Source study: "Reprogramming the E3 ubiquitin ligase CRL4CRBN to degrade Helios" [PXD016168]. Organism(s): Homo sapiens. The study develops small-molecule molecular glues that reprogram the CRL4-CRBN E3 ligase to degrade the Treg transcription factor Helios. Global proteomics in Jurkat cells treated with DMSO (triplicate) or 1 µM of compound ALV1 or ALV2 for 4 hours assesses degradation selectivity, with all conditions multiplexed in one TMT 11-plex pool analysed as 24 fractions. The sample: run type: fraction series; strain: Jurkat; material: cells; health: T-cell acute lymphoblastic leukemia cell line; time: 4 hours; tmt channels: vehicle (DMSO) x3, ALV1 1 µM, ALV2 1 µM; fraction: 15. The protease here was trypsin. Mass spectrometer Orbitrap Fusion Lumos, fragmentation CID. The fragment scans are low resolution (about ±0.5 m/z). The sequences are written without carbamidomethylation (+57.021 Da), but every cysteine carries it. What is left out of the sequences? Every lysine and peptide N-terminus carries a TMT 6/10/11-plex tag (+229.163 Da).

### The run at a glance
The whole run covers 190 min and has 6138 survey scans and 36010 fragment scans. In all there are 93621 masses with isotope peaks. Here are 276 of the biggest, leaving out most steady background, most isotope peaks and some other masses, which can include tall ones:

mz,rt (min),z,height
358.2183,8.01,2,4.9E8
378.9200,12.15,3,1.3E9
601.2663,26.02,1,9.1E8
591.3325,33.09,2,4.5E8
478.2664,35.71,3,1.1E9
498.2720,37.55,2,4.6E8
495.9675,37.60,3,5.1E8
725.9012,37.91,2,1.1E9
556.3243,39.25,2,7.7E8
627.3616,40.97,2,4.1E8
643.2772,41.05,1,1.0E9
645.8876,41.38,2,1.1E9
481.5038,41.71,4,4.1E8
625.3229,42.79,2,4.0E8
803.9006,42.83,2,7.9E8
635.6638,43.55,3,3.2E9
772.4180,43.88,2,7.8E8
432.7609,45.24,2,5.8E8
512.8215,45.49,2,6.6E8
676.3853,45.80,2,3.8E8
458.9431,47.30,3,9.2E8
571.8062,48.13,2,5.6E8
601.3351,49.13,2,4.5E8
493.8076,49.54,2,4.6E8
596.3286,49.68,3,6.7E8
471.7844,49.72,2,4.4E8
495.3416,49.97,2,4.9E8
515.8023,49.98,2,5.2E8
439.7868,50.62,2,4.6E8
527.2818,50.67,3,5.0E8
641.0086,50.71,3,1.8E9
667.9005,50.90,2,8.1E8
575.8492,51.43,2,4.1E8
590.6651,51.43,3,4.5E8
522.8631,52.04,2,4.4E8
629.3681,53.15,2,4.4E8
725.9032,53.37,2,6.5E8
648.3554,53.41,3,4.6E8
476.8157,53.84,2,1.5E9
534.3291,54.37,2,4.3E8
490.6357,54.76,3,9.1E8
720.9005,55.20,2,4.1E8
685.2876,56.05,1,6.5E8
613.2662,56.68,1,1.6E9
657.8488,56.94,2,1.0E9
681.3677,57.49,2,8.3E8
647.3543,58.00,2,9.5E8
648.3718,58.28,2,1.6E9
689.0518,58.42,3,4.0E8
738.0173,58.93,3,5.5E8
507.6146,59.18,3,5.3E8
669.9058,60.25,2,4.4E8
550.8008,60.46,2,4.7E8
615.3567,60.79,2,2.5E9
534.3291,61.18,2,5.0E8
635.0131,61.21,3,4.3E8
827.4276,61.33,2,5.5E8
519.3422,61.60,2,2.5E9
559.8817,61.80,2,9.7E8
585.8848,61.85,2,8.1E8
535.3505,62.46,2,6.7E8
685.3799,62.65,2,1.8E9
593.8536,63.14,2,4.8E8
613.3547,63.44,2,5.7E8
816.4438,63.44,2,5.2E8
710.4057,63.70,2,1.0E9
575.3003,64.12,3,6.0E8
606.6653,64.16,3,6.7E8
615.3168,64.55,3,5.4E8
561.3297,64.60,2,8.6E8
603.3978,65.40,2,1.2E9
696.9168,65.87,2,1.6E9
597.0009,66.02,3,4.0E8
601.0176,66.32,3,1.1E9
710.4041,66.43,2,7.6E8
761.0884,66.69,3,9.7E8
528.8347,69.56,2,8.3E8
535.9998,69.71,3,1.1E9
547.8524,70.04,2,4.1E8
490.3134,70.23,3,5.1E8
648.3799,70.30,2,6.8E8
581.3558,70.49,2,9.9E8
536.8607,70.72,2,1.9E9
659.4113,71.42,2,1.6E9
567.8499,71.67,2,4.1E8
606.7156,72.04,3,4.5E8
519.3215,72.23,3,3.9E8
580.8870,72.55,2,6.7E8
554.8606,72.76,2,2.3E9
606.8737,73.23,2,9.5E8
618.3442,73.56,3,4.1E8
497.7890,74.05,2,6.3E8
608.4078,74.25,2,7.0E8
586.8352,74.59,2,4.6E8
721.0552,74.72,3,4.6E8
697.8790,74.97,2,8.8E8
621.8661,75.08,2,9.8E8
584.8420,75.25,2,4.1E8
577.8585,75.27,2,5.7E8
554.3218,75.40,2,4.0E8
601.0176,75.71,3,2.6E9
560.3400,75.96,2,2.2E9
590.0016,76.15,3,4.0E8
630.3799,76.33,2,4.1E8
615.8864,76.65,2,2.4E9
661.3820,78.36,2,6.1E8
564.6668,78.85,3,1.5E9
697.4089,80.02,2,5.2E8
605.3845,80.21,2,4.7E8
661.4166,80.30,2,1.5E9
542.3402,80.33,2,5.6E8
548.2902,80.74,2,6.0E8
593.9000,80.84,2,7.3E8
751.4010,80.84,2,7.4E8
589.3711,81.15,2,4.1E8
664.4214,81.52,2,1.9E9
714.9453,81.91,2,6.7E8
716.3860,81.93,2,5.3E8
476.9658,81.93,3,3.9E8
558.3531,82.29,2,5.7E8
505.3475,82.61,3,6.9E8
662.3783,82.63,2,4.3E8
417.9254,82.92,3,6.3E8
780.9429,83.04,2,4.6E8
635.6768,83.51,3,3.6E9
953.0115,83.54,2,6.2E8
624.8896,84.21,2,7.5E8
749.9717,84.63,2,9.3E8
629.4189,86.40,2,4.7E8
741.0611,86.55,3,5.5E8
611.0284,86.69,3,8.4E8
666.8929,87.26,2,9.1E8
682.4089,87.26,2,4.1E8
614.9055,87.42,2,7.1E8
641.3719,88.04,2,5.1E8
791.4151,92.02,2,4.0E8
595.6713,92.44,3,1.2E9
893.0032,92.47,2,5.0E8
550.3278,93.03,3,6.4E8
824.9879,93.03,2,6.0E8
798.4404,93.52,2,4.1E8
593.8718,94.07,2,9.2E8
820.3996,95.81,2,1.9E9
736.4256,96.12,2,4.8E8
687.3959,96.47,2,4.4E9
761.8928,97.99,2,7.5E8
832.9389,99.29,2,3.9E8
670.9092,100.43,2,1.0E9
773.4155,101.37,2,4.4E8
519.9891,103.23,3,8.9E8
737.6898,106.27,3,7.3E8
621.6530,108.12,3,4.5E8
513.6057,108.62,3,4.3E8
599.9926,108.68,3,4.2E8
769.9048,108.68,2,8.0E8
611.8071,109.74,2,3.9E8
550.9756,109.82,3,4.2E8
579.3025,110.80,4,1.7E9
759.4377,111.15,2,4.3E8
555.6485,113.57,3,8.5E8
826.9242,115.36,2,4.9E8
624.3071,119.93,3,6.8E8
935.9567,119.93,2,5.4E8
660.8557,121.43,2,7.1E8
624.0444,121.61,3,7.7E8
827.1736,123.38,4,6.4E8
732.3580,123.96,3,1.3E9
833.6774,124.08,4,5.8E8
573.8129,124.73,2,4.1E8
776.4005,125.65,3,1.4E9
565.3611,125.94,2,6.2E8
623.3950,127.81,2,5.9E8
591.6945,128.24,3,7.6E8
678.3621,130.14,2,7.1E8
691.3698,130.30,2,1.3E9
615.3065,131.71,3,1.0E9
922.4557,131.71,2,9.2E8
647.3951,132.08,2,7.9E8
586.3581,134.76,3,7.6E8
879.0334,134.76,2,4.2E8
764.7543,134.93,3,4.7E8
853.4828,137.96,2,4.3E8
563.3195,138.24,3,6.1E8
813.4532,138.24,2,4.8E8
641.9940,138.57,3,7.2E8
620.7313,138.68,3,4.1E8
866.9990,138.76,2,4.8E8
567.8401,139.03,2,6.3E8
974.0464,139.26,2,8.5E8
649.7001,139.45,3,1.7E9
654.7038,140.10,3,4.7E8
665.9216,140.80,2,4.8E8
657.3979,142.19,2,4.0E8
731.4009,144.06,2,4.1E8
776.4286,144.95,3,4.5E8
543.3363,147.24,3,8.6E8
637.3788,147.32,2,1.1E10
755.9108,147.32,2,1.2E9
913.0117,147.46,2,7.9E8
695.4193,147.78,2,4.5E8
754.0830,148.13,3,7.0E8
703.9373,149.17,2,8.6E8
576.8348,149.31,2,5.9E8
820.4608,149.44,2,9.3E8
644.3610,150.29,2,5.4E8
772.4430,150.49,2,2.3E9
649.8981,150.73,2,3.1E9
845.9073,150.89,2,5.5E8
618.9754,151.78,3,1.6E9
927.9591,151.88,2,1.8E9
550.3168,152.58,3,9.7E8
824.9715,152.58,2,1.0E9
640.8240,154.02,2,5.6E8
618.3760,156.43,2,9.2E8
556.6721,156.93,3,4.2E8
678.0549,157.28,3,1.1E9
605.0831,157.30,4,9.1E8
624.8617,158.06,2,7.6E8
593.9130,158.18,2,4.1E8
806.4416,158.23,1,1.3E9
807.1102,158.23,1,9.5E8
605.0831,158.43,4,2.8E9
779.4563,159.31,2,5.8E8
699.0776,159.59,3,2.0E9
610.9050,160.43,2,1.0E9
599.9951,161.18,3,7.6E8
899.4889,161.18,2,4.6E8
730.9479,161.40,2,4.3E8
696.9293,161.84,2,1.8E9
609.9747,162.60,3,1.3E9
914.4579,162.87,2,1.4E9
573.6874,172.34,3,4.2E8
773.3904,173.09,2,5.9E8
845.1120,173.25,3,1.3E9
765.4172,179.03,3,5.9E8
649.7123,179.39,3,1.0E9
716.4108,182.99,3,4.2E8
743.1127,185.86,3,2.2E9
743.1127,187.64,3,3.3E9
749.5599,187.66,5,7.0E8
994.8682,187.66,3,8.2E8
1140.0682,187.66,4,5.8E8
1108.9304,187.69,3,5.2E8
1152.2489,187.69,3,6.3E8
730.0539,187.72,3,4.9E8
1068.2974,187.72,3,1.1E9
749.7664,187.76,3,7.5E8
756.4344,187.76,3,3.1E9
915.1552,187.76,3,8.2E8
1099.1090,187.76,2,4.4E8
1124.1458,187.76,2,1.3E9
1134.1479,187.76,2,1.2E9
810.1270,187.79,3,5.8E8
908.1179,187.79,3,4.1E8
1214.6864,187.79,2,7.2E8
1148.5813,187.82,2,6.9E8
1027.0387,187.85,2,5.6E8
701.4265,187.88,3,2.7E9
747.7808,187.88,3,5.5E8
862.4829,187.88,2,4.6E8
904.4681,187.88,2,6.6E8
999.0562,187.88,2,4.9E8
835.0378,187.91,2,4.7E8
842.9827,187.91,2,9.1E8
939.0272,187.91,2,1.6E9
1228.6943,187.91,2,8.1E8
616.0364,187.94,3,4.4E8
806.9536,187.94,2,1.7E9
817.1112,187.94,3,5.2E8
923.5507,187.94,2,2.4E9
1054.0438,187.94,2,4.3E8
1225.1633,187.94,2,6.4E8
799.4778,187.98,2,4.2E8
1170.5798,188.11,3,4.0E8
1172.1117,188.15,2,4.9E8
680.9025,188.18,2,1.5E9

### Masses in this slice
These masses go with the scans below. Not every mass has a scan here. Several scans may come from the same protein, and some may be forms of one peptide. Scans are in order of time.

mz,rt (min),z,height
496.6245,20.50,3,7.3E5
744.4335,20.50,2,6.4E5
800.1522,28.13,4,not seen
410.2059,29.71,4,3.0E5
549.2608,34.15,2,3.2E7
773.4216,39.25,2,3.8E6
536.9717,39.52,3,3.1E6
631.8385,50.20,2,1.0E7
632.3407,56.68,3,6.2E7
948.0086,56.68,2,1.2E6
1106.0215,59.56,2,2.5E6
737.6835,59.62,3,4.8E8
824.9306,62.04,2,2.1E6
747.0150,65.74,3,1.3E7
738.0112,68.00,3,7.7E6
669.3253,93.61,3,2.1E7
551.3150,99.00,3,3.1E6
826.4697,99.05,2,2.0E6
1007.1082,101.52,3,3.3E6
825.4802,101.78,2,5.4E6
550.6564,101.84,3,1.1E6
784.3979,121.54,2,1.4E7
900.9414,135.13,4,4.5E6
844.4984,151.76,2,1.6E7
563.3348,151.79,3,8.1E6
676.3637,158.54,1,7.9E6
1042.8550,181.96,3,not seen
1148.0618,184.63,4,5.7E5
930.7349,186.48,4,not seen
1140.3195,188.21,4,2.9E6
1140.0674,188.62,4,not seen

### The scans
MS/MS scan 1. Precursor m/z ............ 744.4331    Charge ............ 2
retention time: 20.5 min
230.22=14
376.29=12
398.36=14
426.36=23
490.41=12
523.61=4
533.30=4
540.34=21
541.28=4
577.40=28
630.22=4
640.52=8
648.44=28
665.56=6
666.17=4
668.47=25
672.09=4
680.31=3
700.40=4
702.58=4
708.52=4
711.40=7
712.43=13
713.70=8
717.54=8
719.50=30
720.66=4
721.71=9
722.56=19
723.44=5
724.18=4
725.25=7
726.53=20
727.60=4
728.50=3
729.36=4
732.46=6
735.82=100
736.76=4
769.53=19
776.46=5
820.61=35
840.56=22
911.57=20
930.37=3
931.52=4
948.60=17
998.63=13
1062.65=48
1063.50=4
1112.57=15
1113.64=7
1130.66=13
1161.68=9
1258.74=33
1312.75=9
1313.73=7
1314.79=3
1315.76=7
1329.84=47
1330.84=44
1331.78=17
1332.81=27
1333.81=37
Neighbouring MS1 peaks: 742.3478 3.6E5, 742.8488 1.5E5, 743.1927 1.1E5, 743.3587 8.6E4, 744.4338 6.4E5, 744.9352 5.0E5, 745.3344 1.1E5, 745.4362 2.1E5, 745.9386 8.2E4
Ranking:
1) PVNQTAASNK - 0.99
Source protein: Zinc finger CCCH domain-containing protein 14 (ZC3H14, Q6PJT7)
Ion assignments:
376.29,y1
398.36,a2
426.36,b2
490.41,y2
540.34,b3
541.28,b3+i
577.40,y3
640.52,a4
648.44,y4
668.47,b4
702.58,y5-NH3
719.50,y5
720.66,y5+i
735.82,p-H2O²⁺
769.53,b5
820.61,y6
840.56,b6
911.57,b7
931.52,y7-NH3
948.60,y7
998.63,b8
1062.65,y8
1063.50,y8+i
1112.57,b9
1113.64,b9+i
1161.68,y9

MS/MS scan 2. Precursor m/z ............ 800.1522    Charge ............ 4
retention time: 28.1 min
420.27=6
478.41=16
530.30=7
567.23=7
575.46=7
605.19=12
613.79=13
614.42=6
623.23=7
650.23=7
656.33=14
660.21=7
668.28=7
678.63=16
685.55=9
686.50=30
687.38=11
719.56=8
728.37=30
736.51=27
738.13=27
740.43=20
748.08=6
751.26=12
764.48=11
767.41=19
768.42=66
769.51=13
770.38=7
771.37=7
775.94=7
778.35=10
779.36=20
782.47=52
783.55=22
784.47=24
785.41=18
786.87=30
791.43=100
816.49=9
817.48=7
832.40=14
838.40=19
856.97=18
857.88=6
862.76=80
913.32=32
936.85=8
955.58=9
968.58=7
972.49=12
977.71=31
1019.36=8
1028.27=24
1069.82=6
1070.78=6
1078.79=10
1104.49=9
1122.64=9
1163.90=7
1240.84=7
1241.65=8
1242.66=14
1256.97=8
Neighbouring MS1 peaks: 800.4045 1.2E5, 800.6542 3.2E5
Ranking:
1) SLQQPATSTTETPASPAHTTPQTQSTSGR - 0.90
Source protein: Cyclic AMP-dependent transcription factor ATF-2 (ATF2, P15336)
Ion assignments:
420.27,y4
530.30,a3
686.50,b4
687.38,b4+i
719.56,y21³⁺ or y7-NH3
736.51,y7
778.35,y15²⁺
782.47,y23³⁺
838.40,y25³⁺
862.76,y17²⁺
913.32,y18²⁺
955.58,b7
968.58,y19-H2O²⁺
977.71,y19²⁺
1028.27,y20²⁺
1078.79,y21²⁺
1256.97,y25²⁺

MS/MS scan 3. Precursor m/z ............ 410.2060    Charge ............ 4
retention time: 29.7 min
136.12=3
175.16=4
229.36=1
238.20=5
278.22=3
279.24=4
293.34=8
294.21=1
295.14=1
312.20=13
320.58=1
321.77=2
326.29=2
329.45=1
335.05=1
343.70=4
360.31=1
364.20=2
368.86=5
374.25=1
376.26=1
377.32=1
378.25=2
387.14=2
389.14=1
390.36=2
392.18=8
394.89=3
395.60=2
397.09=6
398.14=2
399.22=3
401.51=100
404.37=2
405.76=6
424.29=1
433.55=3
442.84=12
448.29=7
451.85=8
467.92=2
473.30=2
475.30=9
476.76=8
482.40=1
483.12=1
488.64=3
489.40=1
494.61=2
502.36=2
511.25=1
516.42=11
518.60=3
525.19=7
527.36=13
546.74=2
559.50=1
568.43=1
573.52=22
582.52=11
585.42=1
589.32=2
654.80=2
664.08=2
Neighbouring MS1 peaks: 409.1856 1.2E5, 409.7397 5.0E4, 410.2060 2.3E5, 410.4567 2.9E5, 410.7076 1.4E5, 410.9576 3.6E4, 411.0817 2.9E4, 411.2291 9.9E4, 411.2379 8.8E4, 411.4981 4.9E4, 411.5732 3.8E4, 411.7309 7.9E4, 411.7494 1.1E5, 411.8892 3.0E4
Ranking:
1) FAHTSEFNYHR - 0.99
Source protein: Zinc finger and BTB domain-containing protein 39 (ZBTB39, O15060)
Ion assignments:
136.12,immonium Y
175.16,y1
312.20,y2
368.86,y5²⁺
442.84,b6-H2O²⁺
448.29,b2
451.85,b6²⁺
475.30,y3
476.76,y7²⁺
516.42,b7-H2O²⁺
527.36,y8²⁺
573.52,b8-H2O²⁺
582.52,b8²⁺
589.32,y4

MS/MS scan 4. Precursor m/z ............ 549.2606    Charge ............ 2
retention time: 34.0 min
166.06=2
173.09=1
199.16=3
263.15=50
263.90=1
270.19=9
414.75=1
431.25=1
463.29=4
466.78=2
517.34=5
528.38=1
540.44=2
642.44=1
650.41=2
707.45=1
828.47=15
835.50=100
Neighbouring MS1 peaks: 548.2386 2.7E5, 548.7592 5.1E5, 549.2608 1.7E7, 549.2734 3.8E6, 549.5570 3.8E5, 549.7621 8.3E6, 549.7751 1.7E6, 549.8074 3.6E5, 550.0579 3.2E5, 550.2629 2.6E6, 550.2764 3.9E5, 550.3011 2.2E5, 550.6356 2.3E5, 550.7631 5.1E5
Ranking:
1) FSDAGQPM(ox) - 0.99
Source protein: Nucleosome assembly protein 1-like 1 (NAP1L1, P55209)
Ion assignments:
263.15,y2
540.44,p-H2O²⁺
650.41,b4
707.45,b5
835.50,b6

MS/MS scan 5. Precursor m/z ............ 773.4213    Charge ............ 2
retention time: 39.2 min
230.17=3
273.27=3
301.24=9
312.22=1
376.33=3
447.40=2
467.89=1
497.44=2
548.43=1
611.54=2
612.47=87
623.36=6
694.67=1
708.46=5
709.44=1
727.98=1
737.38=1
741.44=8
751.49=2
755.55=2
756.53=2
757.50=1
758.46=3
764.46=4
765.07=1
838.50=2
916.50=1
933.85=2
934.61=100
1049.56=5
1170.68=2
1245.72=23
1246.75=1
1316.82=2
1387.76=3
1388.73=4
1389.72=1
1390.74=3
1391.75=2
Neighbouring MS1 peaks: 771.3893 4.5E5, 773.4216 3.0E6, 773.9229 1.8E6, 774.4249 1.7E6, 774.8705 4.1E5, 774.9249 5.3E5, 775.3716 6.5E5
Ranking:
1) APVDPECTAK - 0.99
Source protein: Poly [ADP-ribose] polymerase 2 (PARP2, Q9UGN5)
Ion assignments:
273.27,a1
301.24,b1
376.33,y1
447.40,y2
497.44,b3
548.43,y3
612.47,b4
623.36,y9²⁺
708.46,y4
764.46,p-H2O²⁺
838.50,b6
916.50,y6-H2O
934.61,y6
1049.56,y7
1170.68,b9
1245.72,y9
1246.75,y9+i

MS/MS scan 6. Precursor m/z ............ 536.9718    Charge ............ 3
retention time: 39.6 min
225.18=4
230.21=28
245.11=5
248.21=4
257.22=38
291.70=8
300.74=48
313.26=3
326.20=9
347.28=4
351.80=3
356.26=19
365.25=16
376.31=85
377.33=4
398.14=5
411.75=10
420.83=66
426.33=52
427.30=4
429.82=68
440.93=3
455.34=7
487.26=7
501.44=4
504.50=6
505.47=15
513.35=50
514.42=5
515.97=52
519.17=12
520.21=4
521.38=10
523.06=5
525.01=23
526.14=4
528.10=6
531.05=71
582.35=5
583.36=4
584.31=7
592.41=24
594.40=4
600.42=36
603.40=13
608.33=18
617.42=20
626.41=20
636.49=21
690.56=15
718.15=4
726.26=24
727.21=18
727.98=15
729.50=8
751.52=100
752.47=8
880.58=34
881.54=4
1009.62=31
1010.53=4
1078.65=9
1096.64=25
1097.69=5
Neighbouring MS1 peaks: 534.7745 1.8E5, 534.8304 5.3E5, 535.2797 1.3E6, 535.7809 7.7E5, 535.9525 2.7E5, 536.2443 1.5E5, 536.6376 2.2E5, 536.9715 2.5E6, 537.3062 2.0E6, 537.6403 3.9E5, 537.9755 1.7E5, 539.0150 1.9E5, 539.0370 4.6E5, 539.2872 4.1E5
Ranking:
1) PVPLDEESHK - 0.99
Source protein: Pleiotropic regulator 1 (PLRG1, O43660)
Ion assignments:
257.22,y2²⁺
300.74,y3²⁺
365.25,y4²⁺
376.31,y1
377.33,y1+i
426.33,b2
427.30,b2+i
429.82,y5²⁺
440.93,b6²⁺
487.26,y6²⁺
505.47,b7²⁺ or b3-H2O
513.35,y2
514.42,y2+i
531.05,p-H2O³⁺
582.35,y3-H2O
592.41,y8²⁺
600.42,y3
608.33,b9-H2O²⁺
617.42,b9²⁺
636.49,b4
729.50,y4
751.52,b5
752.47,b5+i
880.58,b6
881.54,b6+i
1009.62,b7
1010.53,b7+i
1078.65,b8-H2O
1096.64,b8
1097.69,b8+i

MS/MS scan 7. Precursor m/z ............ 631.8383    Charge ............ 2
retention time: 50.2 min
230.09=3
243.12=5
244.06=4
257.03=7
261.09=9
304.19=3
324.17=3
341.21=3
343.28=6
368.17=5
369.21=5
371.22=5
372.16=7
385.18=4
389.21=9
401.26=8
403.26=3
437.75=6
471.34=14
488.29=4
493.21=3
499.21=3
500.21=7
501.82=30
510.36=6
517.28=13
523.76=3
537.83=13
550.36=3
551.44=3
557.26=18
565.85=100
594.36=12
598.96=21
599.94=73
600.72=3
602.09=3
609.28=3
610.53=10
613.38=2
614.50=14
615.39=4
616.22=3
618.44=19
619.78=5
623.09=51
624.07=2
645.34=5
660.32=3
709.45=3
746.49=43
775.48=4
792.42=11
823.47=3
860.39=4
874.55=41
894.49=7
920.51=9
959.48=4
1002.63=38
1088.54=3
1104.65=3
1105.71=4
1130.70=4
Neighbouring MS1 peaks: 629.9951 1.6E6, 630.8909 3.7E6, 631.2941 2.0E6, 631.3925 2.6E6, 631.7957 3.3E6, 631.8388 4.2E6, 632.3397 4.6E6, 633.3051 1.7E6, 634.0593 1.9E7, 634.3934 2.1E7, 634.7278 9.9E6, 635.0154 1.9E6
Ranking:
1) LQFQQQQN - 0.99
Source protein: Zinc finger CCCH domain-containing protein 14 (ZC3H14, Q6PJT7)
Ion assignments:
243.12,y2-H2O
261.09,y2
343.28,b1
371.22,y3-H2O
372.16,y3-NH3
389.21,y3
471.34,b2
500.21,y4-NH3
517.28,y4
618.44,b3
623.09,p-H2O²⁺
645.34,y5
746.49,b4
792.42,y6
874.55,b5
920.51,y7
1002.63,b6
1130.70,b7

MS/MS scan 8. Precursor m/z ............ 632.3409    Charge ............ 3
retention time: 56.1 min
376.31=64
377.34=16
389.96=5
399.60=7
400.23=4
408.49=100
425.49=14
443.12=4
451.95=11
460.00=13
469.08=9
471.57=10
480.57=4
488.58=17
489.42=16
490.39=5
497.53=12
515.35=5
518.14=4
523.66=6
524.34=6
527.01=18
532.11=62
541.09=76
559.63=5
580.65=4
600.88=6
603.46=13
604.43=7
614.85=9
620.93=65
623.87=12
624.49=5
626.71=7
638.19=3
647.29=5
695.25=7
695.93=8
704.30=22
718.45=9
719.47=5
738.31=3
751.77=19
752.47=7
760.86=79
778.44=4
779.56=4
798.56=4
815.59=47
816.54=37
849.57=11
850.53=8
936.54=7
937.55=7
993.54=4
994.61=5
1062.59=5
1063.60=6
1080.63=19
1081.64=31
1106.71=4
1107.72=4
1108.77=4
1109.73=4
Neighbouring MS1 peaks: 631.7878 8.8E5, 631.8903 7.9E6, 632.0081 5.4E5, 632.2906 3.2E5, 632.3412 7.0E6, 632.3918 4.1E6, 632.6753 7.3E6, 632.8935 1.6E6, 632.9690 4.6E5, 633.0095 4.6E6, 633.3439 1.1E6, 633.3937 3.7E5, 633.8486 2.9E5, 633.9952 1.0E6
Ranking:
1) HYTFASGSPDNIK - 0.99
Source protein: Pleiotropic regulator 1 (PLRG1, O43660)
Ion assignments:
376.31,y1
377.34,y1+i
408.49,y5²⁺
425.49,b5²⁺
451.95,y6²⁺
460.00,b6-H2O²⁺
469.08,b6²⁺
471.57,y7-H2O²⁺ or y2-H2O
480.57,y7²⁺
488.58,b7-H2O²⁺
489.42,y2
490.39,y2+i
497.53,b7²⁺
532.11,b8-H2O²⁺
541.09,b8²⁺
603.46,y3
623.87,y10-H2O²⁺
704.30,b11²⁺
718.45,y4
719.47,y4+i
760.86,b12²⁺
778.44,b4
798.56,y5-NH3
815.59,y5
849.57,b5
936.54,b6
993.54,b7
1062.59,b8-H2O
1080.63,b8

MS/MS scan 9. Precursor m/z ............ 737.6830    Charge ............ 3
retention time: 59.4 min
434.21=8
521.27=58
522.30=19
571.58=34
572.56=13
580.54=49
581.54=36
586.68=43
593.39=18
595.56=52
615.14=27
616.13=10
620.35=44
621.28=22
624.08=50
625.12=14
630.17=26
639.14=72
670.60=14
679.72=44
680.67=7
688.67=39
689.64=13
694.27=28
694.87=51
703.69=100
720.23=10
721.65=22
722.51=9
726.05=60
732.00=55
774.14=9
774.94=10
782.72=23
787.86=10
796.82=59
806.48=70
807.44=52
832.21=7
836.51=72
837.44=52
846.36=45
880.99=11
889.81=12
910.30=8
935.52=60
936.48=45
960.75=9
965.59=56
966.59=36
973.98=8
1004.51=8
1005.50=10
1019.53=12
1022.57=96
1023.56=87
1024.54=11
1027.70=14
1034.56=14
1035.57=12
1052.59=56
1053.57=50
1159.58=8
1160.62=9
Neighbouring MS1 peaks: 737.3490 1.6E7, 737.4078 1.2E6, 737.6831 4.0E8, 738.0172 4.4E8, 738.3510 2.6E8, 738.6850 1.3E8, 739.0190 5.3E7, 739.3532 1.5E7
Ranking:
1) YTVQDESHSEWVSCVR - 0.99
Source protein: Small ribosomal subunit protein RACK1 (RACK1, P63244)
Ion assignments:
434.21,y3
521.27,y4
522.30,y4+i
580.54,y9²⁺
593.39,b3
595.56,b8²⁺
620.35,y5
621.28,y5+i
624.08,y10²⁺
639.14,b9²⁺
688.67,y11²⁺
703.69,b10²⁺
732.00,p-H2O³⁺
796.82,b11²⁺
806.48,y6
836.51,b5
846.36,b12²⁺
889.81,b13²⁺
910.30,y15²⁺
935.52,y7
936.48,y7+i
965.59,b6
966.59,b6+i
1004.51,y8-H2O
1005.50,y8-NH3
1022.57,y8
1034.56,b7-H2O
1052.59,b7
1159.58,y9

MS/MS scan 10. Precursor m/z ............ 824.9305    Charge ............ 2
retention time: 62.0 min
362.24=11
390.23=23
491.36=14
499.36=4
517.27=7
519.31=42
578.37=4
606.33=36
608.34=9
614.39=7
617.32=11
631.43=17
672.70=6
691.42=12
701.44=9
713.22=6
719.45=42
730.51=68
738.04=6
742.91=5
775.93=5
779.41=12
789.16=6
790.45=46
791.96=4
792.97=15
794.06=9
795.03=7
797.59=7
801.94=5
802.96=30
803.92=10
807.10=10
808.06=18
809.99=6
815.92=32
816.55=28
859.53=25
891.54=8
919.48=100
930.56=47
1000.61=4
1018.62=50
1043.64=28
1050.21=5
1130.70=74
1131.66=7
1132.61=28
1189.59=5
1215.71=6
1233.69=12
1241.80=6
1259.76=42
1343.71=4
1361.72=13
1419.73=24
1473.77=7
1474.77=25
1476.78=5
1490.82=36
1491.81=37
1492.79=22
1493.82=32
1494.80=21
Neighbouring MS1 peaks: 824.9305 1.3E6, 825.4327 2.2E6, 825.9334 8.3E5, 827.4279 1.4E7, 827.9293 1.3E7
Ranking:
1) CESLAEVNTQLR - 0.99
Source protein: Centrosome-associated protein CEP250 (CEP250, Q9BV73)
Ion assignments:
362.24,a1
390.23,b1
491.36,a2
499.36,y4-H2O
517.27,y4
519.31,b2
578.37,a3
606.33,b3
614.39,y5-NH3
631.43,y5
691.42,a4
701.44,b4-H2O
719.45,b4
730.51,y6
790.45,b5
815.92,p-H2O²⁺
859.53,y7
891.54,a6
919.48,b6
930.56,y8
1000.61,b7-H2O
1018.62,b7
1043.64,y9
1130.70,y10
1131.66,y10+i
1132.61,b8
1215.71,b9-H2O
1233.69,b9
1241.80,y11-H2O
1259.76,y11
1343.71,b10-H2O
1361.72,b10
1474.77,b11

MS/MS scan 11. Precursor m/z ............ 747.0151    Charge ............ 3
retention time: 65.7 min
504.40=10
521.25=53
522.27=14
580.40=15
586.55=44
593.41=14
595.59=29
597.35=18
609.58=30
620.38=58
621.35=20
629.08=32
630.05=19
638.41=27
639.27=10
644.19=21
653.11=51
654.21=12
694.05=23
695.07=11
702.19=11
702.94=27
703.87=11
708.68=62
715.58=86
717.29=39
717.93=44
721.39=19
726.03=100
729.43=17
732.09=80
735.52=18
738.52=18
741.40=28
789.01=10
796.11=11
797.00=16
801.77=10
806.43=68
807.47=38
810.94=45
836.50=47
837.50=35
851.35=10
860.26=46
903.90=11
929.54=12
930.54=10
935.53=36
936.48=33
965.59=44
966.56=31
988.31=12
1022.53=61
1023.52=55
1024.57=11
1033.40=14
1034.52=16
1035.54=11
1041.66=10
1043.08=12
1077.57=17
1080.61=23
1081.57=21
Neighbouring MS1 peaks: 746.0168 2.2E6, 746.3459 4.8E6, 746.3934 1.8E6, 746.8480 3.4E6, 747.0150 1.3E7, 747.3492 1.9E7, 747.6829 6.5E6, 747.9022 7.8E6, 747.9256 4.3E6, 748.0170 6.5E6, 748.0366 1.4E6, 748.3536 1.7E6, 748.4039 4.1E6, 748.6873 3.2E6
Relative to scan 9, this peptide measures about 28.00 Da heavier. Recurring here: that scan's b5, b6, y4, y5, y6, y7, y8 and y9²⁺. Moved by the same mass, divided by the ion's charge: scan 9's b7 to 1080.61, b8²⁺ to 609.58, b9²⁺ to 653.11, b10²⁺ to 717.29, b12²⁺ to 860.26.
Ranking:
1) YTVQDES(fo)HSEWVSCVR - 0.90
Source protein: Small ribosomal subunit protein RACK1 (RACK1, P63244)
Ion assignments:
521.25,y4
522.27,y4+i
580.40,y9²⁺
593.41,b3
609.58,b8²⁺
620.38,y5
621.35,y5+i
653.11,b9²⁺
717.29,b10²⁺
721.39,b4
741.40,p-H2O³⁺
806.43,y6
807.47,y6+i
836.50,b5
860.26,b12²⁺
935.53,y7
965.59,b6
966.56,b6+i
1022.53,y8
1080.61,b7

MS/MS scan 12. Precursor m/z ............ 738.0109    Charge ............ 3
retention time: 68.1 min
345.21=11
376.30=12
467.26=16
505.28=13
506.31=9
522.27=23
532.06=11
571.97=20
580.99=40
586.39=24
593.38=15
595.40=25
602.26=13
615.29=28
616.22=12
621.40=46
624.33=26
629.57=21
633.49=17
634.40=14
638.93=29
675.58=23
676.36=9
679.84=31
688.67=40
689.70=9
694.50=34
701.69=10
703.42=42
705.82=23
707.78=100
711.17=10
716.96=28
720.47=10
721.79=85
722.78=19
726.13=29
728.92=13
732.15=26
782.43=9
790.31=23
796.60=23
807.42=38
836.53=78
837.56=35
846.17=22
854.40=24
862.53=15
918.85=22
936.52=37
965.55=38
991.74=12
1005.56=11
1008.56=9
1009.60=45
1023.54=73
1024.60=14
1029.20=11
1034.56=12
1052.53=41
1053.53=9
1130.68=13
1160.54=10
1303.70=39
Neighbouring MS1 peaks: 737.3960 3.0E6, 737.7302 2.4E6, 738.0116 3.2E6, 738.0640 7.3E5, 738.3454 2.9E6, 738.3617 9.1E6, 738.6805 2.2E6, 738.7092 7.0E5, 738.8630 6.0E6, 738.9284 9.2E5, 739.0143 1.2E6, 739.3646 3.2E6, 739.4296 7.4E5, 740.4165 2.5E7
Ranking: unassigned

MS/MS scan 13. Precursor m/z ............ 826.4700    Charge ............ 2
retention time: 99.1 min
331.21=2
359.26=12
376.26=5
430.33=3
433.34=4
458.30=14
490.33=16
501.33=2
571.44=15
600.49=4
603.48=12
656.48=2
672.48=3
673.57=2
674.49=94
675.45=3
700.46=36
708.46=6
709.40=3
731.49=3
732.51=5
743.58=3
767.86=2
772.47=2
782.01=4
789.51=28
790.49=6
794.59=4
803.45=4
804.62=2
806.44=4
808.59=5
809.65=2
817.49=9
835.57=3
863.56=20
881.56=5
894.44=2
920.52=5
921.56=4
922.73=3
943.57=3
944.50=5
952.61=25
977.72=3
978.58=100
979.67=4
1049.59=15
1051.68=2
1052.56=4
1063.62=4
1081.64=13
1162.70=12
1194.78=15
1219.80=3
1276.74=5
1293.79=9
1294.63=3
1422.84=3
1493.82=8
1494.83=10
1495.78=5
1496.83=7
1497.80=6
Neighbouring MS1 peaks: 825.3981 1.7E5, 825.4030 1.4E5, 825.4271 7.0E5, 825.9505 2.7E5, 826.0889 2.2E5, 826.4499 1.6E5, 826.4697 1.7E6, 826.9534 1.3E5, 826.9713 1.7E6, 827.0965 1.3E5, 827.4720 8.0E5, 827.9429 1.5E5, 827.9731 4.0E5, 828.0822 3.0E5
Ranking:
1) EVLEYN(deam)AIGGK - 0.99
Source protein: Farnesyl pyrophosphate synthase (FDPS, P14324)
Ion assignments:
331.21,a1
359.26,b1
376.26,y1
430.33,a2
433.34,y2
458.30,b2
490.33,y3
571.44,b3
603.48,y4
656.48,y5-H2O
672.48,a4
674.49,y5
675.45,y5+i
700.46,b4
772.47,y6-NH3
789.51,y6
790.49,y6+i
817.49,p-H2O²⁺
835.57,a5
863.56,b5
952.61,y7
978.58,b6
979.67,b6+i
1049.59,b7
1063.62,y8-H2O
1081.64,y8
1162.70,b8
1194.78,y9
1219.80,b9
1293.79,y10
1294.63,y10+i

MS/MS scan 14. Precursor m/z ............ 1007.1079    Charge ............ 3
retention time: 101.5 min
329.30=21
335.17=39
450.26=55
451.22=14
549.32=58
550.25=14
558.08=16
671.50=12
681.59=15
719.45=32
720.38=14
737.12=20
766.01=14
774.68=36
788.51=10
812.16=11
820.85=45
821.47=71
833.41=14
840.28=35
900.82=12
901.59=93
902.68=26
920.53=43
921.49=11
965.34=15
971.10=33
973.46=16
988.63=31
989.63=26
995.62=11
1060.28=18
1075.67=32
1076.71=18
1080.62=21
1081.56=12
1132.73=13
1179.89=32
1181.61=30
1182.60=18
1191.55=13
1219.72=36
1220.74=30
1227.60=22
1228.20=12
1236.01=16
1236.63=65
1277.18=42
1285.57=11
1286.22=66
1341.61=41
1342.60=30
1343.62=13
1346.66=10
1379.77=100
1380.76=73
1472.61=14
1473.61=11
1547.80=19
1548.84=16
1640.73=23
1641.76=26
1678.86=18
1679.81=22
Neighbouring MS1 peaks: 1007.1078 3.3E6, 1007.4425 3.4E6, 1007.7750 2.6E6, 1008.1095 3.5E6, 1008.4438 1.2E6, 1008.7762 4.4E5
Ranking:
1) VPTCTLSSGSCPAMCTCSNGIVDCR - 0.99
Source protein: Slit homolog 1 protein (SLIT1, O75093)
Ion assignments:
329.30,b1
335.17,y2
450.26,y3
451.22,y3+i
549.32,y4
550.25,y4+i
671.50,y11²⁺
719.45,y6
720.38,y6+i
737.12,y12²⁺
774.68,b13²⁺
788.51,b5
812.16,y14-H2O²⁺
820.85,y14²⁺
833.41,y7
840.28,b14²⁺
900.82,y15²⁺
901.59,b6
902.68,b6+i
920.53,y8
921.49,y8+i
988.63,b7
1060.28,y19²⁺
1075.67,b8
1076.71,b8+i
1080.62,y9
1081.56,y9+i
1132.73,b9
1179.89,b20²⁺
1181.61,y10
1182.60,y10+i
1219.72,b10
1220.74,b10+i
1236.01,b21²⁺
1285.57,b22²⁺
1341.61,y11
1342.60,y11+i
1379.77,b11
1380.76,b11+i
1472.61,y12
1473.61,y12+i
1547.80,b13
1548.84,b13+i
1640.73,y14
1641.76,y14+i
1678.86,b14
1679.81,b14+i

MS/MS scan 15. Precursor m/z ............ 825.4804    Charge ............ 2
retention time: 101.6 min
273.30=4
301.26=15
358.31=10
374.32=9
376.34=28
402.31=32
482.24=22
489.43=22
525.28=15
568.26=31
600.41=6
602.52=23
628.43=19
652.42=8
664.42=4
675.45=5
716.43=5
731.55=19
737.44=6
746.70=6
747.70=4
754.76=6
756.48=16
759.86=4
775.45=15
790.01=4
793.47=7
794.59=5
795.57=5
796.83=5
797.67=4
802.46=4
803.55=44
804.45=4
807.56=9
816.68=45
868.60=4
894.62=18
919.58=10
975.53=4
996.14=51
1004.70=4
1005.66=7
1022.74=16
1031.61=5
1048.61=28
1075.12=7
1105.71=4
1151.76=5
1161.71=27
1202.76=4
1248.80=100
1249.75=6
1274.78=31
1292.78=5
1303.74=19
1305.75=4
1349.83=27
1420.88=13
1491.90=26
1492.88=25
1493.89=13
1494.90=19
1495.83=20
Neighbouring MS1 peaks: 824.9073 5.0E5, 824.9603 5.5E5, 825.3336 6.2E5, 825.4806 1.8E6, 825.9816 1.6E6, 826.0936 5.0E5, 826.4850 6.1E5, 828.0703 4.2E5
Ranking:
1) ATPEQYQ(deam)ILK - 0.99
Source protein: Farnesyl pyrophosphate synthase (FDPS, P14324)
Ion assignments:
273.30,a1
301.26,b1
358.31,y1-H2O
374.32,a2
376.34,y1
402.31,b2
489.43,y2
600.41,a4
602.52,y3
628.43,b4
675.45,y9²⁺
731.55,y4
756.48,b5
816.68,p-H2O²⁺
894.62,y5
919.58,b6
1004.70,y6-H2O
1005.66,y6-NH3
1022.74,y6
1031.61,b7-NH3
1048.61,b7
1151.76,y7
1161.71,b8
1248.80,y8
1249.75,y8+i
1274.78,b9
1349.83,y9

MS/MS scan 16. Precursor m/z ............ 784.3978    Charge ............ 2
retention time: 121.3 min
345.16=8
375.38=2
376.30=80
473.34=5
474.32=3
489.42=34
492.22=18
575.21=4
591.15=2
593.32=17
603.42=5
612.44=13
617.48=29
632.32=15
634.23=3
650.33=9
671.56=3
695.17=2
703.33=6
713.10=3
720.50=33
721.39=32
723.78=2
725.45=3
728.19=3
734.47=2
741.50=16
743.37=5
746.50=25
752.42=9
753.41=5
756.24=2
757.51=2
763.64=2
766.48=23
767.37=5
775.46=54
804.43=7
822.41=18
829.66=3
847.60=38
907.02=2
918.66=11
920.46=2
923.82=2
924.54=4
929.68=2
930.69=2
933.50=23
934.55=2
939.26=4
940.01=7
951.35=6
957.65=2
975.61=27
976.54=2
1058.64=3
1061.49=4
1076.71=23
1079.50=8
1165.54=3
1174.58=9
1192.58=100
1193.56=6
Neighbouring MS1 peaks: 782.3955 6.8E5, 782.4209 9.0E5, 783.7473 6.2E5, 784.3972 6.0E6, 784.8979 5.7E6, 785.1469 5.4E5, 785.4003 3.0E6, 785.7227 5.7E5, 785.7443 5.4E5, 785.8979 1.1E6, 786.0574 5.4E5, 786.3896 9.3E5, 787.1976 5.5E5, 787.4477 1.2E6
Ranking: unknown

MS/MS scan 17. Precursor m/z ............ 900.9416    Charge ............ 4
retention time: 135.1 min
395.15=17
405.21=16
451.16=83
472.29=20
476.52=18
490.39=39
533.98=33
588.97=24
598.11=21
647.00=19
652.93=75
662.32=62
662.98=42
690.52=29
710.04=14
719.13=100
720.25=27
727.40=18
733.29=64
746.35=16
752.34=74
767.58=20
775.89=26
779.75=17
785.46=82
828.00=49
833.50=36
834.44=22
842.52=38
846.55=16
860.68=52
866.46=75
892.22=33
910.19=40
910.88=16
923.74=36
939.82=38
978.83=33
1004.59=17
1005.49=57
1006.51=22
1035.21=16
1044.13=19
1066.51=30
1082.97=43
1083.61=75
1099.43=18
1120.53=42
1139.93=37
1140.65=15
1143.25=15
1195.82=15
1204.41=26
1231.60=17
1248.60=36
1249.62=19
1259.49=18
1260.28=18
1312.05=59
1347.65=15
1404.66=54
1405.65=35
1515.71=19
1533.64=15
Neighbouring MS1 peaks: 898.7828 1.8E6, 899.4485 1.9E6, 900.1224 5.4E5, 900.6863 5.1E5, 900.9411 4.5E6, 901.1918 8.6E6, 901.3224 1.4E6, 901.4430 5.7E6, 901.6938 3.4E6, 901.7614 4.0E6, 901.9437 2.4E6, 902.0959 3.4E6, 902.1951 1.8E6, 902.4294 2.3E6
Ranking:
1) LEPSEGHSQELPWVHLQGVQDGDLEADTER - 0.99
Source protein: Pericentrin (PCNT, O95613)
Ion assignments:
405.21,y3
472.29,b2
490.39,b7²⁺
533.98,b8²⁺
598.11,b9²⁺
652.93,b15³⁺
662.32,b10²⁺
719.13,b11²⁺
733.29,b17³⁺
752.34,b18³⁺
785.46,b5
828.00,b20³⁺
833.50,y7
834.44,y7+i
842.52,b6
860.68,b13²⁺
866.46,b21³⁺
892.22,y16²⁺
910.19,b14²⁺
923.74,b23³⁺
939.82,y25³⁺
978.83,b15²⁺
1004.59,b25³⁺
1005.49,y9
1006.51,y9+i
1035.21,b16²⁺
1044.13,y28³⁺
1066.51,b8 or b27³⁺
1082.97,y19²⁺
1099.43,b17²⁺
1120.53,y10
1139.93,y20²⁺
1143.25,b29³⁺
1204.41,y21²⁺
1231.60,y11-NH3
1248.60,y11
1249.62,y11+i
1312.05,y23²⁺
1347.65,y12
1404.66,y13
1405.65,y13+i
1515.71,y14-NH3 or b12-H2O

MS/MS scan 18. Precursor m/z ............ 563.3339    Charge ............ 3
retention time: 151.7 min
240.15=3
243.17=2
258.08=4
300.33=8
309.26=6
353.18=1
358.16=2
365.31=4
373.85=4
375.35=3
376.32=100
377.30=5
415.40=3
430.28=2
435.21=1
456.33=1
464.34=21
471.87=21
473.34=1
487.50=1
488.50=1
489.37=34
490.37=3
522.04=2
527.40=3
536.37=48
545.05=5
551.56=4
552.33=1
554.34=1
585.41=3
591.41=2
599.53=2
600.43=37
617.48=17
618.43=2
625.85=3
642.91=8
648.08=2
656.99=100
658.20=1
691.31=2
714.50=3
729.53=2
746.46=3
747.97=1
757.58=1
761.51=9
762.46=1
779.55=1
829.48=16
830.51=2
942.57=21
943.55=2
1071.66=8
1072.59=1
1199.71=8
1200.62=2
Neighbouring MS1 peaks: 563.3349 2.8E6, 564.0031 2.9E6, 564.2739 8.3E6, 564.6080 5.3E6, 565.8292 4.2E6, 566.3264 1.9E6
Ranking:
1) ILEEDLEQIK - 0.99
Source protein: Centrosome-associated protein CEP250 (CEP250, Q9BV73)
Ion assignments:
309.26,y3²⁺
373.85,y4²⁺
376.32,y1
377.30,y1+i
415.40,b5²⁺
471.87,b6²⁺
489.37,y2
490.37,y2+i
527.40,b7-H2O²⁺
536.37,b7²⁺
585.41,b3
591.41,b8-H2O²⁺
600.43,b8²⁺
617.48,y3
618.43,y3+i
648.08,b9-H2O²⁺
656.99,b9²⁺
714.50,b4
729.53,y4-NH3
746.46,y4
829.48,b5
830.51,b5+i
942.57,b6
943.55,b6+i
1071.66,b7
1072.59,b7+i
1199.71,b8
1200.62,b8+i

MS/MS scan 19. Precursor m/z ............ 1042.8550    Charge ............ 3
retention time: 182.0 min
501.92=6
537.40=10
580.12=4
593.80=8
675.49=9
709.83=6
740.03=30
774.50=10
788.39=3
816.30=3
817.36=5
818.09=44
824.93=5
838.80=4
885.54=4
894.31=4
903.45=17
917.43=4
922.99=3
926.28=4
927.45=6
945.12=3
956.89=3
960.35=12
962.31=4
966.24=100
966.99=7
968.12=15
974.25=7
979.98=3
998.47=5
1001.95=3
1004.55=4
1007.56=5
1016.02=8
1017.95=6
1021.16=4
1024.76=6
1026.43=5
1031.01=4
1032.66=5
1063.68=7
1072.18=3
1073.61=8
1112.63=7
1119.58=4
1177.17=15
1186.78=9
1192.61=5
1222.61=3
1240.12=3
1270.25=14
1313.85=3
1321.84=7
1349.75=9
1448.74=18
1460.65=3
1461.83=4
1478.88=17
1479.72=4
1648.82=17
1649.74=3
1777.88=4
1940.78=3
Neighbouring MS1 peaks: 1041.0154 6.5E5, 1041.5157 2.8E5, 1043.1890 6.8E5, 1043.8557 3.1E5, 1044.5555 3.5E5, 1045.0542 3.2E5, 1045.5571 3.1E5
Ranking:
1) RFEIINAIYEPTEEECEWKPD - 0.99
Source protein: Nucleosome assembly protein 1-like 1 (NAP1L1, P55209)
Ion assignments:
501.92,b6²⁺
537.40,b7²⁺
593.80,b8²⁺
675.49,b9²⁺
740.03,b10²⁺
774.50,y4
824.93,y11²⁺
885.54,y5-H2O
903.45,y5
966.24,b19³⁺
968.12,b14²⁺
1032.66,b15²⁺
1073.61,b7
1112.63,b16²⁺
1186.78,b8
1192.61,y7
1270.25,b18²⁺
1349.75,b9
1448.74,b19²⁺
1461.83,b10-NH3
1478.88,b10
1479.72,b10+i
1648.82,y11
1649.74,y11+i
1777.88,y12
1940.78,y13

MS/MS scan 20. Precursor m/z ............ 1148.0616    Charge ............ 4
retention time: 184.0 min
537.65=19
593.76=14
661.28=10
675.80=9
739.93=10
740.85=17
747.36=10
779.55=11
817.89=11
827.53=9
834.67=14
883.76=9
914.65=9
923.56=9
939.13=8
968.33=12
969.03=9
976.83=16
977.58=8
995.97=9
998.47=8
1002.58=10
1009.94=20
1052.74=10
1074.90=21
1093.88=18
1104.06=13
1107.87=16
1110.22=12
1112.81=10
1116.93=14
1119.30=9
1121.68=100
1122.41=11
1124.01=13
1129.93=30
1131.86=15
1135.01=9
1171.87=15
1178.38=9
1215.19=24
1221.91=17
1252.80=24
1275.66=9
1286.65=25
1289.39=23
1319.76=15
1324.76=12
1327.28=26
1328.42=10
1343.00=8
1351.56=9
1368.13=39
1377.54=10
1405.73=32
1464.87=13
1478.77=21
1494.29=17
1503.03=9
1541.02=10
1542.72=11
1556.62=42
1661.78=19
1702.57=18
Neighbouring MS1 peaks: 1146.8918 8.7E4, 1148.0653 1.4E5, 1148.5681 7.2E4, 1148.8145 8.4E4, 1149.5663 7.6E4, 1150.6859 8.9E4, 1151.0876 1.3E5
Compared with scan 19, the neutral mass is about 1462.67 Da heavier. Shared peaks include that scan's b7²⁺, b10, b10²⁺, b14²⁺ and b16²⁺. Moved by the same mass, divided by the ion's charge: that scan's y11²⁺ to 1556.62 (y21²⁺ here).
Ranking:
1) RFEIINAIYEPTEEECEW(diox)KPDEEDEISEELK - 0.85
Source protein: Nucleosome assembly protein 1-like 1 (NAP1L1, P55209)
Ion assignments:
537.65,b7²⁺
739.93,b10²⁺
747.36,y4
834.67,y5
968.33,b14²⁺
1002.58,b6
1112.81,b16²⁺
1119.30,y14²⁺
1215.19,b25³⁺
1252.80,b26³⁺
1405.73,b30³⁺
1464.87,b19²⁺
1478.77,b10
1556.62,y21²⁺
1661.78,y12
1702.57,y23²⁺

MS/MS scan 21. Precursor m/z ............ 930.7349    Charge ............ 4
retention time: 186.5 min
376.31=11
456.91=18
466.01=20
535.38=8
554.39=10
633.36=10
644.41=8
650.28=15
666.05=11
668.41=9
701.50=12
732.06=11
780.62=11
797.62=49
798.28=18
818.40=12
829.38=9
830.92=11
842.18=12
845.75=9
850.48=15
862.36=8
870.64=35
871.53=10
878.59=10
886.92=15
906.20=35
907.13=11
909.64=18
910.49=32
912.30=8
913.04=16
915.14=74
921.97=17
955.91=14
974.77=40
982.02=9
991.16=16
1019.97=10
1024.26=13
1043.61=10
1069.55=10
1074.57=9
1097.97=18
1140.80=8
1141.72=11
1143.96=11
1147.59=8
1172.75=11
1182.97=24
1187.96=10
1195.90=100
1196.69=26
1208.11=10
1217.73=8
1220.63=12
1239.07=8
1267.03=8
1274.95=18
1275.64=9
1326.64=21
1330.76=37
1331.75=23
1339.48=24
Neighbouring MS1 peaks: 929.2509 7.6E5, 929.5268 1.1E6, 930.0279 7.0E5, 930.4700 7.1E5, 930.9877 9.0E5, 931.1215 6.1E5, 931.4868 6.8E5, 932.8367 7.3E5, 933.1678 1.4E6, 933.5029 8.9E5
Ranking:
1) PNLM(ox)QTLEGTPVFVHAGPFANIAHGNSSIIADR - 0.99
Source protein: C-1-tetrahydrofolate synthase, cytoplasmic (MTHFD1, P11586)
Ion assignments:
535.38,y10²⁺
554.39,b3
650.28,y19³⁺
701.50,b4
797.62,y23³⁺
829.38,b5
842.18,y16²⁺
870.64,y17²⁺
906.20,y18²⁺
974.77,y19²⁺
991.16,b16²⁺
1019.97,b17²⁺
1024.26,y20²⁺
1043.61,b7
1069.55,y10
1097.97,y21²⁺
1141.72,b19²⁺
1147.59,y22²⁺
1172.75,b8
1195.90,y23²⁺
1274.95,y25²⁺
1326.64,b23²⁺
1330.76,b10
1331.75,b10+i
1339.48,y26²⁺

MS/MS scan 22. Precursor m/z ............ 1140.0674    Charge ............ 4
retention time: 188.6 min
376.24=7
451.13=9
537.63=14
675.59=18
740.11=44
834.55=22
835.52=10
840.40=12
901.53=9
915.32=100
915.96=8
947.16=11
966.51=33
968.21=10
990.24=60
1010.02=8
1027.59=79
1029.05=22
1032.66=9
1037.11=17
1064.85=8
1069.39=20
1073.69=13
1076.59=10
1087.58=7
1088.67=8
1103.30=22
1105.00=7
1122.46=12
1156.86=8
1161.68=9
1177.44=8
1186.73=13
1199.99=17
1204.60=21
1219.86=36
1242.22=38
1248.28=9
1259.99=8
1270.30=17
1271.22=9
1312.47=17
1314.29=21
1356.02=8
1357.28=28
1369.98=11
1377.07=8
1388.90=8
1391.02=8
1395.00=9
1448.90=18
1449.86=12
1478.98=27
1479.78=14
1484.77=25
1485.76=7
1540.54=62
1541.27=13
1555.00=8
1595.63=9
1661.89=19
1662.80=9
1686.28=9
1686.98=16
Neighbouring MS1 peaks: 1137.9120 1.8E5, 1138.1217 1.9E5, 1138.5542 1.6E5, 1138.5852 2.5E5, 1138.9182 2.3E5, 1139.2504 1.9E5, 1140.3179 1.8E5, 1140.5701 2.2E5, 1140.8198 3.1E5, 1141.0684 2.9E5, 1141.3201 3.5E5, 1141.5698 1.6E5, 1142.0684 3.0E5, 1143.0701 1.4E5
Compared with scan 20, this peptide measures about 31.98 Da lighter. The peaks in common include that scan's b7²⁺, b10, b10²⁺, b14²⁺, y5 and y12. Shifted by that mass, divided by the ion's charge: that scan's b19²⁺ to 1448.90, b25³⁺ to 1204.60, b26³⁺ to 1242.22, b30³⁺ to 1395.00, y14²⁺ to 1103.30.
Ranking:
1) RFEIINAIYEPTEEECEWKPDEEDEISEELK - 0.99
Source protein: Nucleosome assembly protein 1-like 1 (NAP1L1, P55209)
Ion assignments:
376.24,y1
537.63,b7²⁺
675.59,b9²⁺
740.11,b10²⁺
834.55,y5
835.52,y5+i
966.51,b19³⁺
968.21,b14²⁺
1010.02,y13²⁺
1027.59,y21³⁺
1032.66,b15²⁺
1037.11,b21³⁺
1073.69,b7
1076.59,y7
1103.30,y14²⁺
1177.44,b17²⁺
1186.73,b8
1204.60,b25³⁺
1242.22,b26³⁺
1270.30,b18²⁺
1312.47,y17²⁺
1314.29,b28³⁺
1357.28,b29³⁺
1377.07,y18²⁺
1395.00,b30³⁺
1448.90,b19²⁺
1478.98,b10
1479.78,b10+i
1540.54,y21²⁺
1555.00,b21²⁺
1661.89,y12
1662.80,y12+i
1686.28,y23²⁺

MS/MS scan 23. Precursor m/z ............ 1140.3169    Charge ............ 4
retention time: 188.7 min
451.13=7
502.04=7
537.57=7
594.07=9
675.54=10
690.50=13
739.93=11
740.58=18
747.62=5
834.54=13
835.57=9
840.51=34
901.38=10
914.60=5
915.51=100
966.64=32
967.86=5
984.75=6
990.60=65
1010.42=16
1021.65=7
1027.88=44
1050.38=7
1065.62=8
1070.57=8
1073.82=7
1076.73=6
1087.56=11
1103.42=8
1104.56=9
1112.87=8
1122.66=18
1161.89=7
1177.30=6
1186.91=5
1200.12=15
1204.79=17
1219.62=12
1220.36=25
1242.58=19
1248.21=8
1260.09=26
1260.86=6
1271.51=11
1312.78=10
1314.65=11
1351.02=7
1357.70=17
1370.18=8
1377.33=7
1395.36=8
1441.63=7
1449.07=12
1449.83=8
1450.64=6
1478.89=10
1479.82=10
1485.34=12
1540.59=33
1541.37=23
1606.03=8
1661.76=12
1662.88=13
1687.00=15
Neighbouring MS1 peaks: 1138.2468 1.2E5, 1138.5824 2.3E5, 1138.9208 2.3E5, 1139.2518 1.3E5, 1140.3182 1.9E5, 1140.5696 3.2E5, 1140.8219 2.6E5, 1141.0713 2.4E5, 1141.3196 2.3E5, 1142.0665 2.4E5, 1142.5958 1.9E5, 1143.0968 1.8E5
Ranking:
1) RFEIINAIYEPTEEECEWKPDEEDEISEELK via the M+1 peak - 0.40
Source protein: Nucleosome assembly protein 1-like 1 (NAP1L1, P55209), if the peptide is right
Ion assignments:
502.04,b6²⁺
537.57,b7²⁺
594.07,b8²⁺
675.54,b9²⁺
739.93,b10²⁺
834.54,y5
835.57,y5+i
966.64,b19³⁺
984.75,b6-H2O
1073.82,b7
1076.73,y7
1112.87,b16²⁺
1177.30,b17²⁺
1186.91,b8
1441.63,y19²⁺
1449.07,b19²⁺
1478.89,b10
1479.82,b10+i
1540.59,y21²⁺
1661.76,y12
1662.88,y12+i

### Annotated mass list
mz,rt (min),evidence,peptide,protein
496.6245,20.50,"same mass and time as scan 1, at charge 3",PVNQTAASNK,ZC3H14
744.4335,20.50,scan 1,PVNQTAASNK,ZC3H14
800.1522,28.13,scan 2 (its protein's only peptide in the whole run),SLQQPATSTTETPASPAHTTPQTQSTSGR,ATF2 (rests on one peptide)
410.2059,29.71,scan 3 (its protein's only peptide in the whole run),FAHTSEFNYHR,ZBTB39 (rests on one peptide)
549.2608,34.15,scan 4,FSDAGQPM(ox),NAP1L1
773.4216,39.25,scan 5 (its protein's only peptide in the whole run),APVDPECTAK,PARP2 (rests on one peptide)
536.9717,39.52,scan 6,PVPLDEESHK,PLRG1
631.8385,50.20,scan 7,LQFQQQQN,ZC3H14
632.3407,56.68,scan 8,HYTFASGSPDNIK,PLRG1
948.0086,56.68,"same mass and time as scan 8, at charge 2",HYTFASGSPDNIK,PLRG1
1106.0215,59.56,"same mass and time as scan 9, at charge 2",YTVQDESHSEWVSCVR,RACK1
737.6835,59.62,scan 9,YTVQDESHSEWVSCVR,RACK1
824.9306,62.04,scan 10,CESLAEVNTQLR,CEP250
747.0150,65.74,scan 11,YTVQDES(fo)HSEWVSCVR,RACK1
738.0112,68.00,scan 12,unknown,-
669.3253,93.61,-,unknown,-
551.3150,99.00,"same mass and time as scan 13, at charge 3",EVLEYN(deam)AIGGK,FDPS
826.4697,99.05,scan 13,EVLEYN(deam)AIGGK,FDPS
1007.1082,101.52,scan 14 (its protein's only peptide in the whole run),VPTCTLSSGSCPAMCTCSNGIVDCR,SLIT1 (rests on one peptide)
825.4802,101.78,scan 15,ATPEQYQ(deam)ILK,FDPS
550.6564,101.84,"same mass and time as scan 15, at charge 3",ATPEQYQ(deam)ILK,FDPS
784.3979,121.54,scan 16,unknown,-
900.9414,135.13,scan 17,LEPSEGHSQELPWVHLQGVQDGDLEADTER,PCNT
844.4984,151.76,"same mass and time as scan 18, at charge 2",ILEEDLEQIK,CEP250
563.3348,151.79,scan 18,ILEEDLEQIK,CEP250
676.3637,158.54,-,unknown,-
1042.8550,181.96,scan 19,RFEIINAIYEPTEEECEWKPD,NAP1L1
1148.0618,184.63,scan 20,RFEIINAIYEPTEEECEW(diox)KPDEEDEISEELK,NAP1L1
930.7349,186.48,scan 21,PNLM(ox)QTLEGTPVFVHAGPFANIAHGNSSIIADR,MTHFD1
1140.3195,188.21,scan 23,RFEIINAIYEPTEEECEWKPDEEDEISEELK via the M+1 peak (only a guess),"NAP1L1, if the peptide is right"
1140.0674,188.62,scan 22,RFEIINAIYEPTEEECEWKPDEEDEISEELK,NAP1L1

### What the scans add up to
- Scans 1 and 7: 2 peptides of Zinc finger CCCH domain-containing protein 14 (ZC3H14, Q6PJT7). These scans cover residues 232-239 and 546-555 of its 736 residues.
- Scans 4, 19, 20 and 22: 3 peptides of Nucleosome assembly protein 1-like 1 (NAP1L1, P55209). These scans cover residues 117-147 and 203-210 of its 391 residues. Scan 23 may belong here too.
- Scans 6 and 8: 2 peptides of Pleiotropic regulator 1 (PLRG1, O43660). These scans cover residues 32-41 and 384-396 of its 514 residues.
- Scans 10 and 18: 2 peptides of Centrosome-associated protein CEP250 (CEP250, Q9BV73). These scans cover residues 110-121 and 1680-1689 of its 2442 residues.
- Scans 13 and 15: 2 peptides of Farnesyl pyrophosphate synthase (FDPS, P14324). These scans cover residues 113-123 and 344-353 of its 419 residues.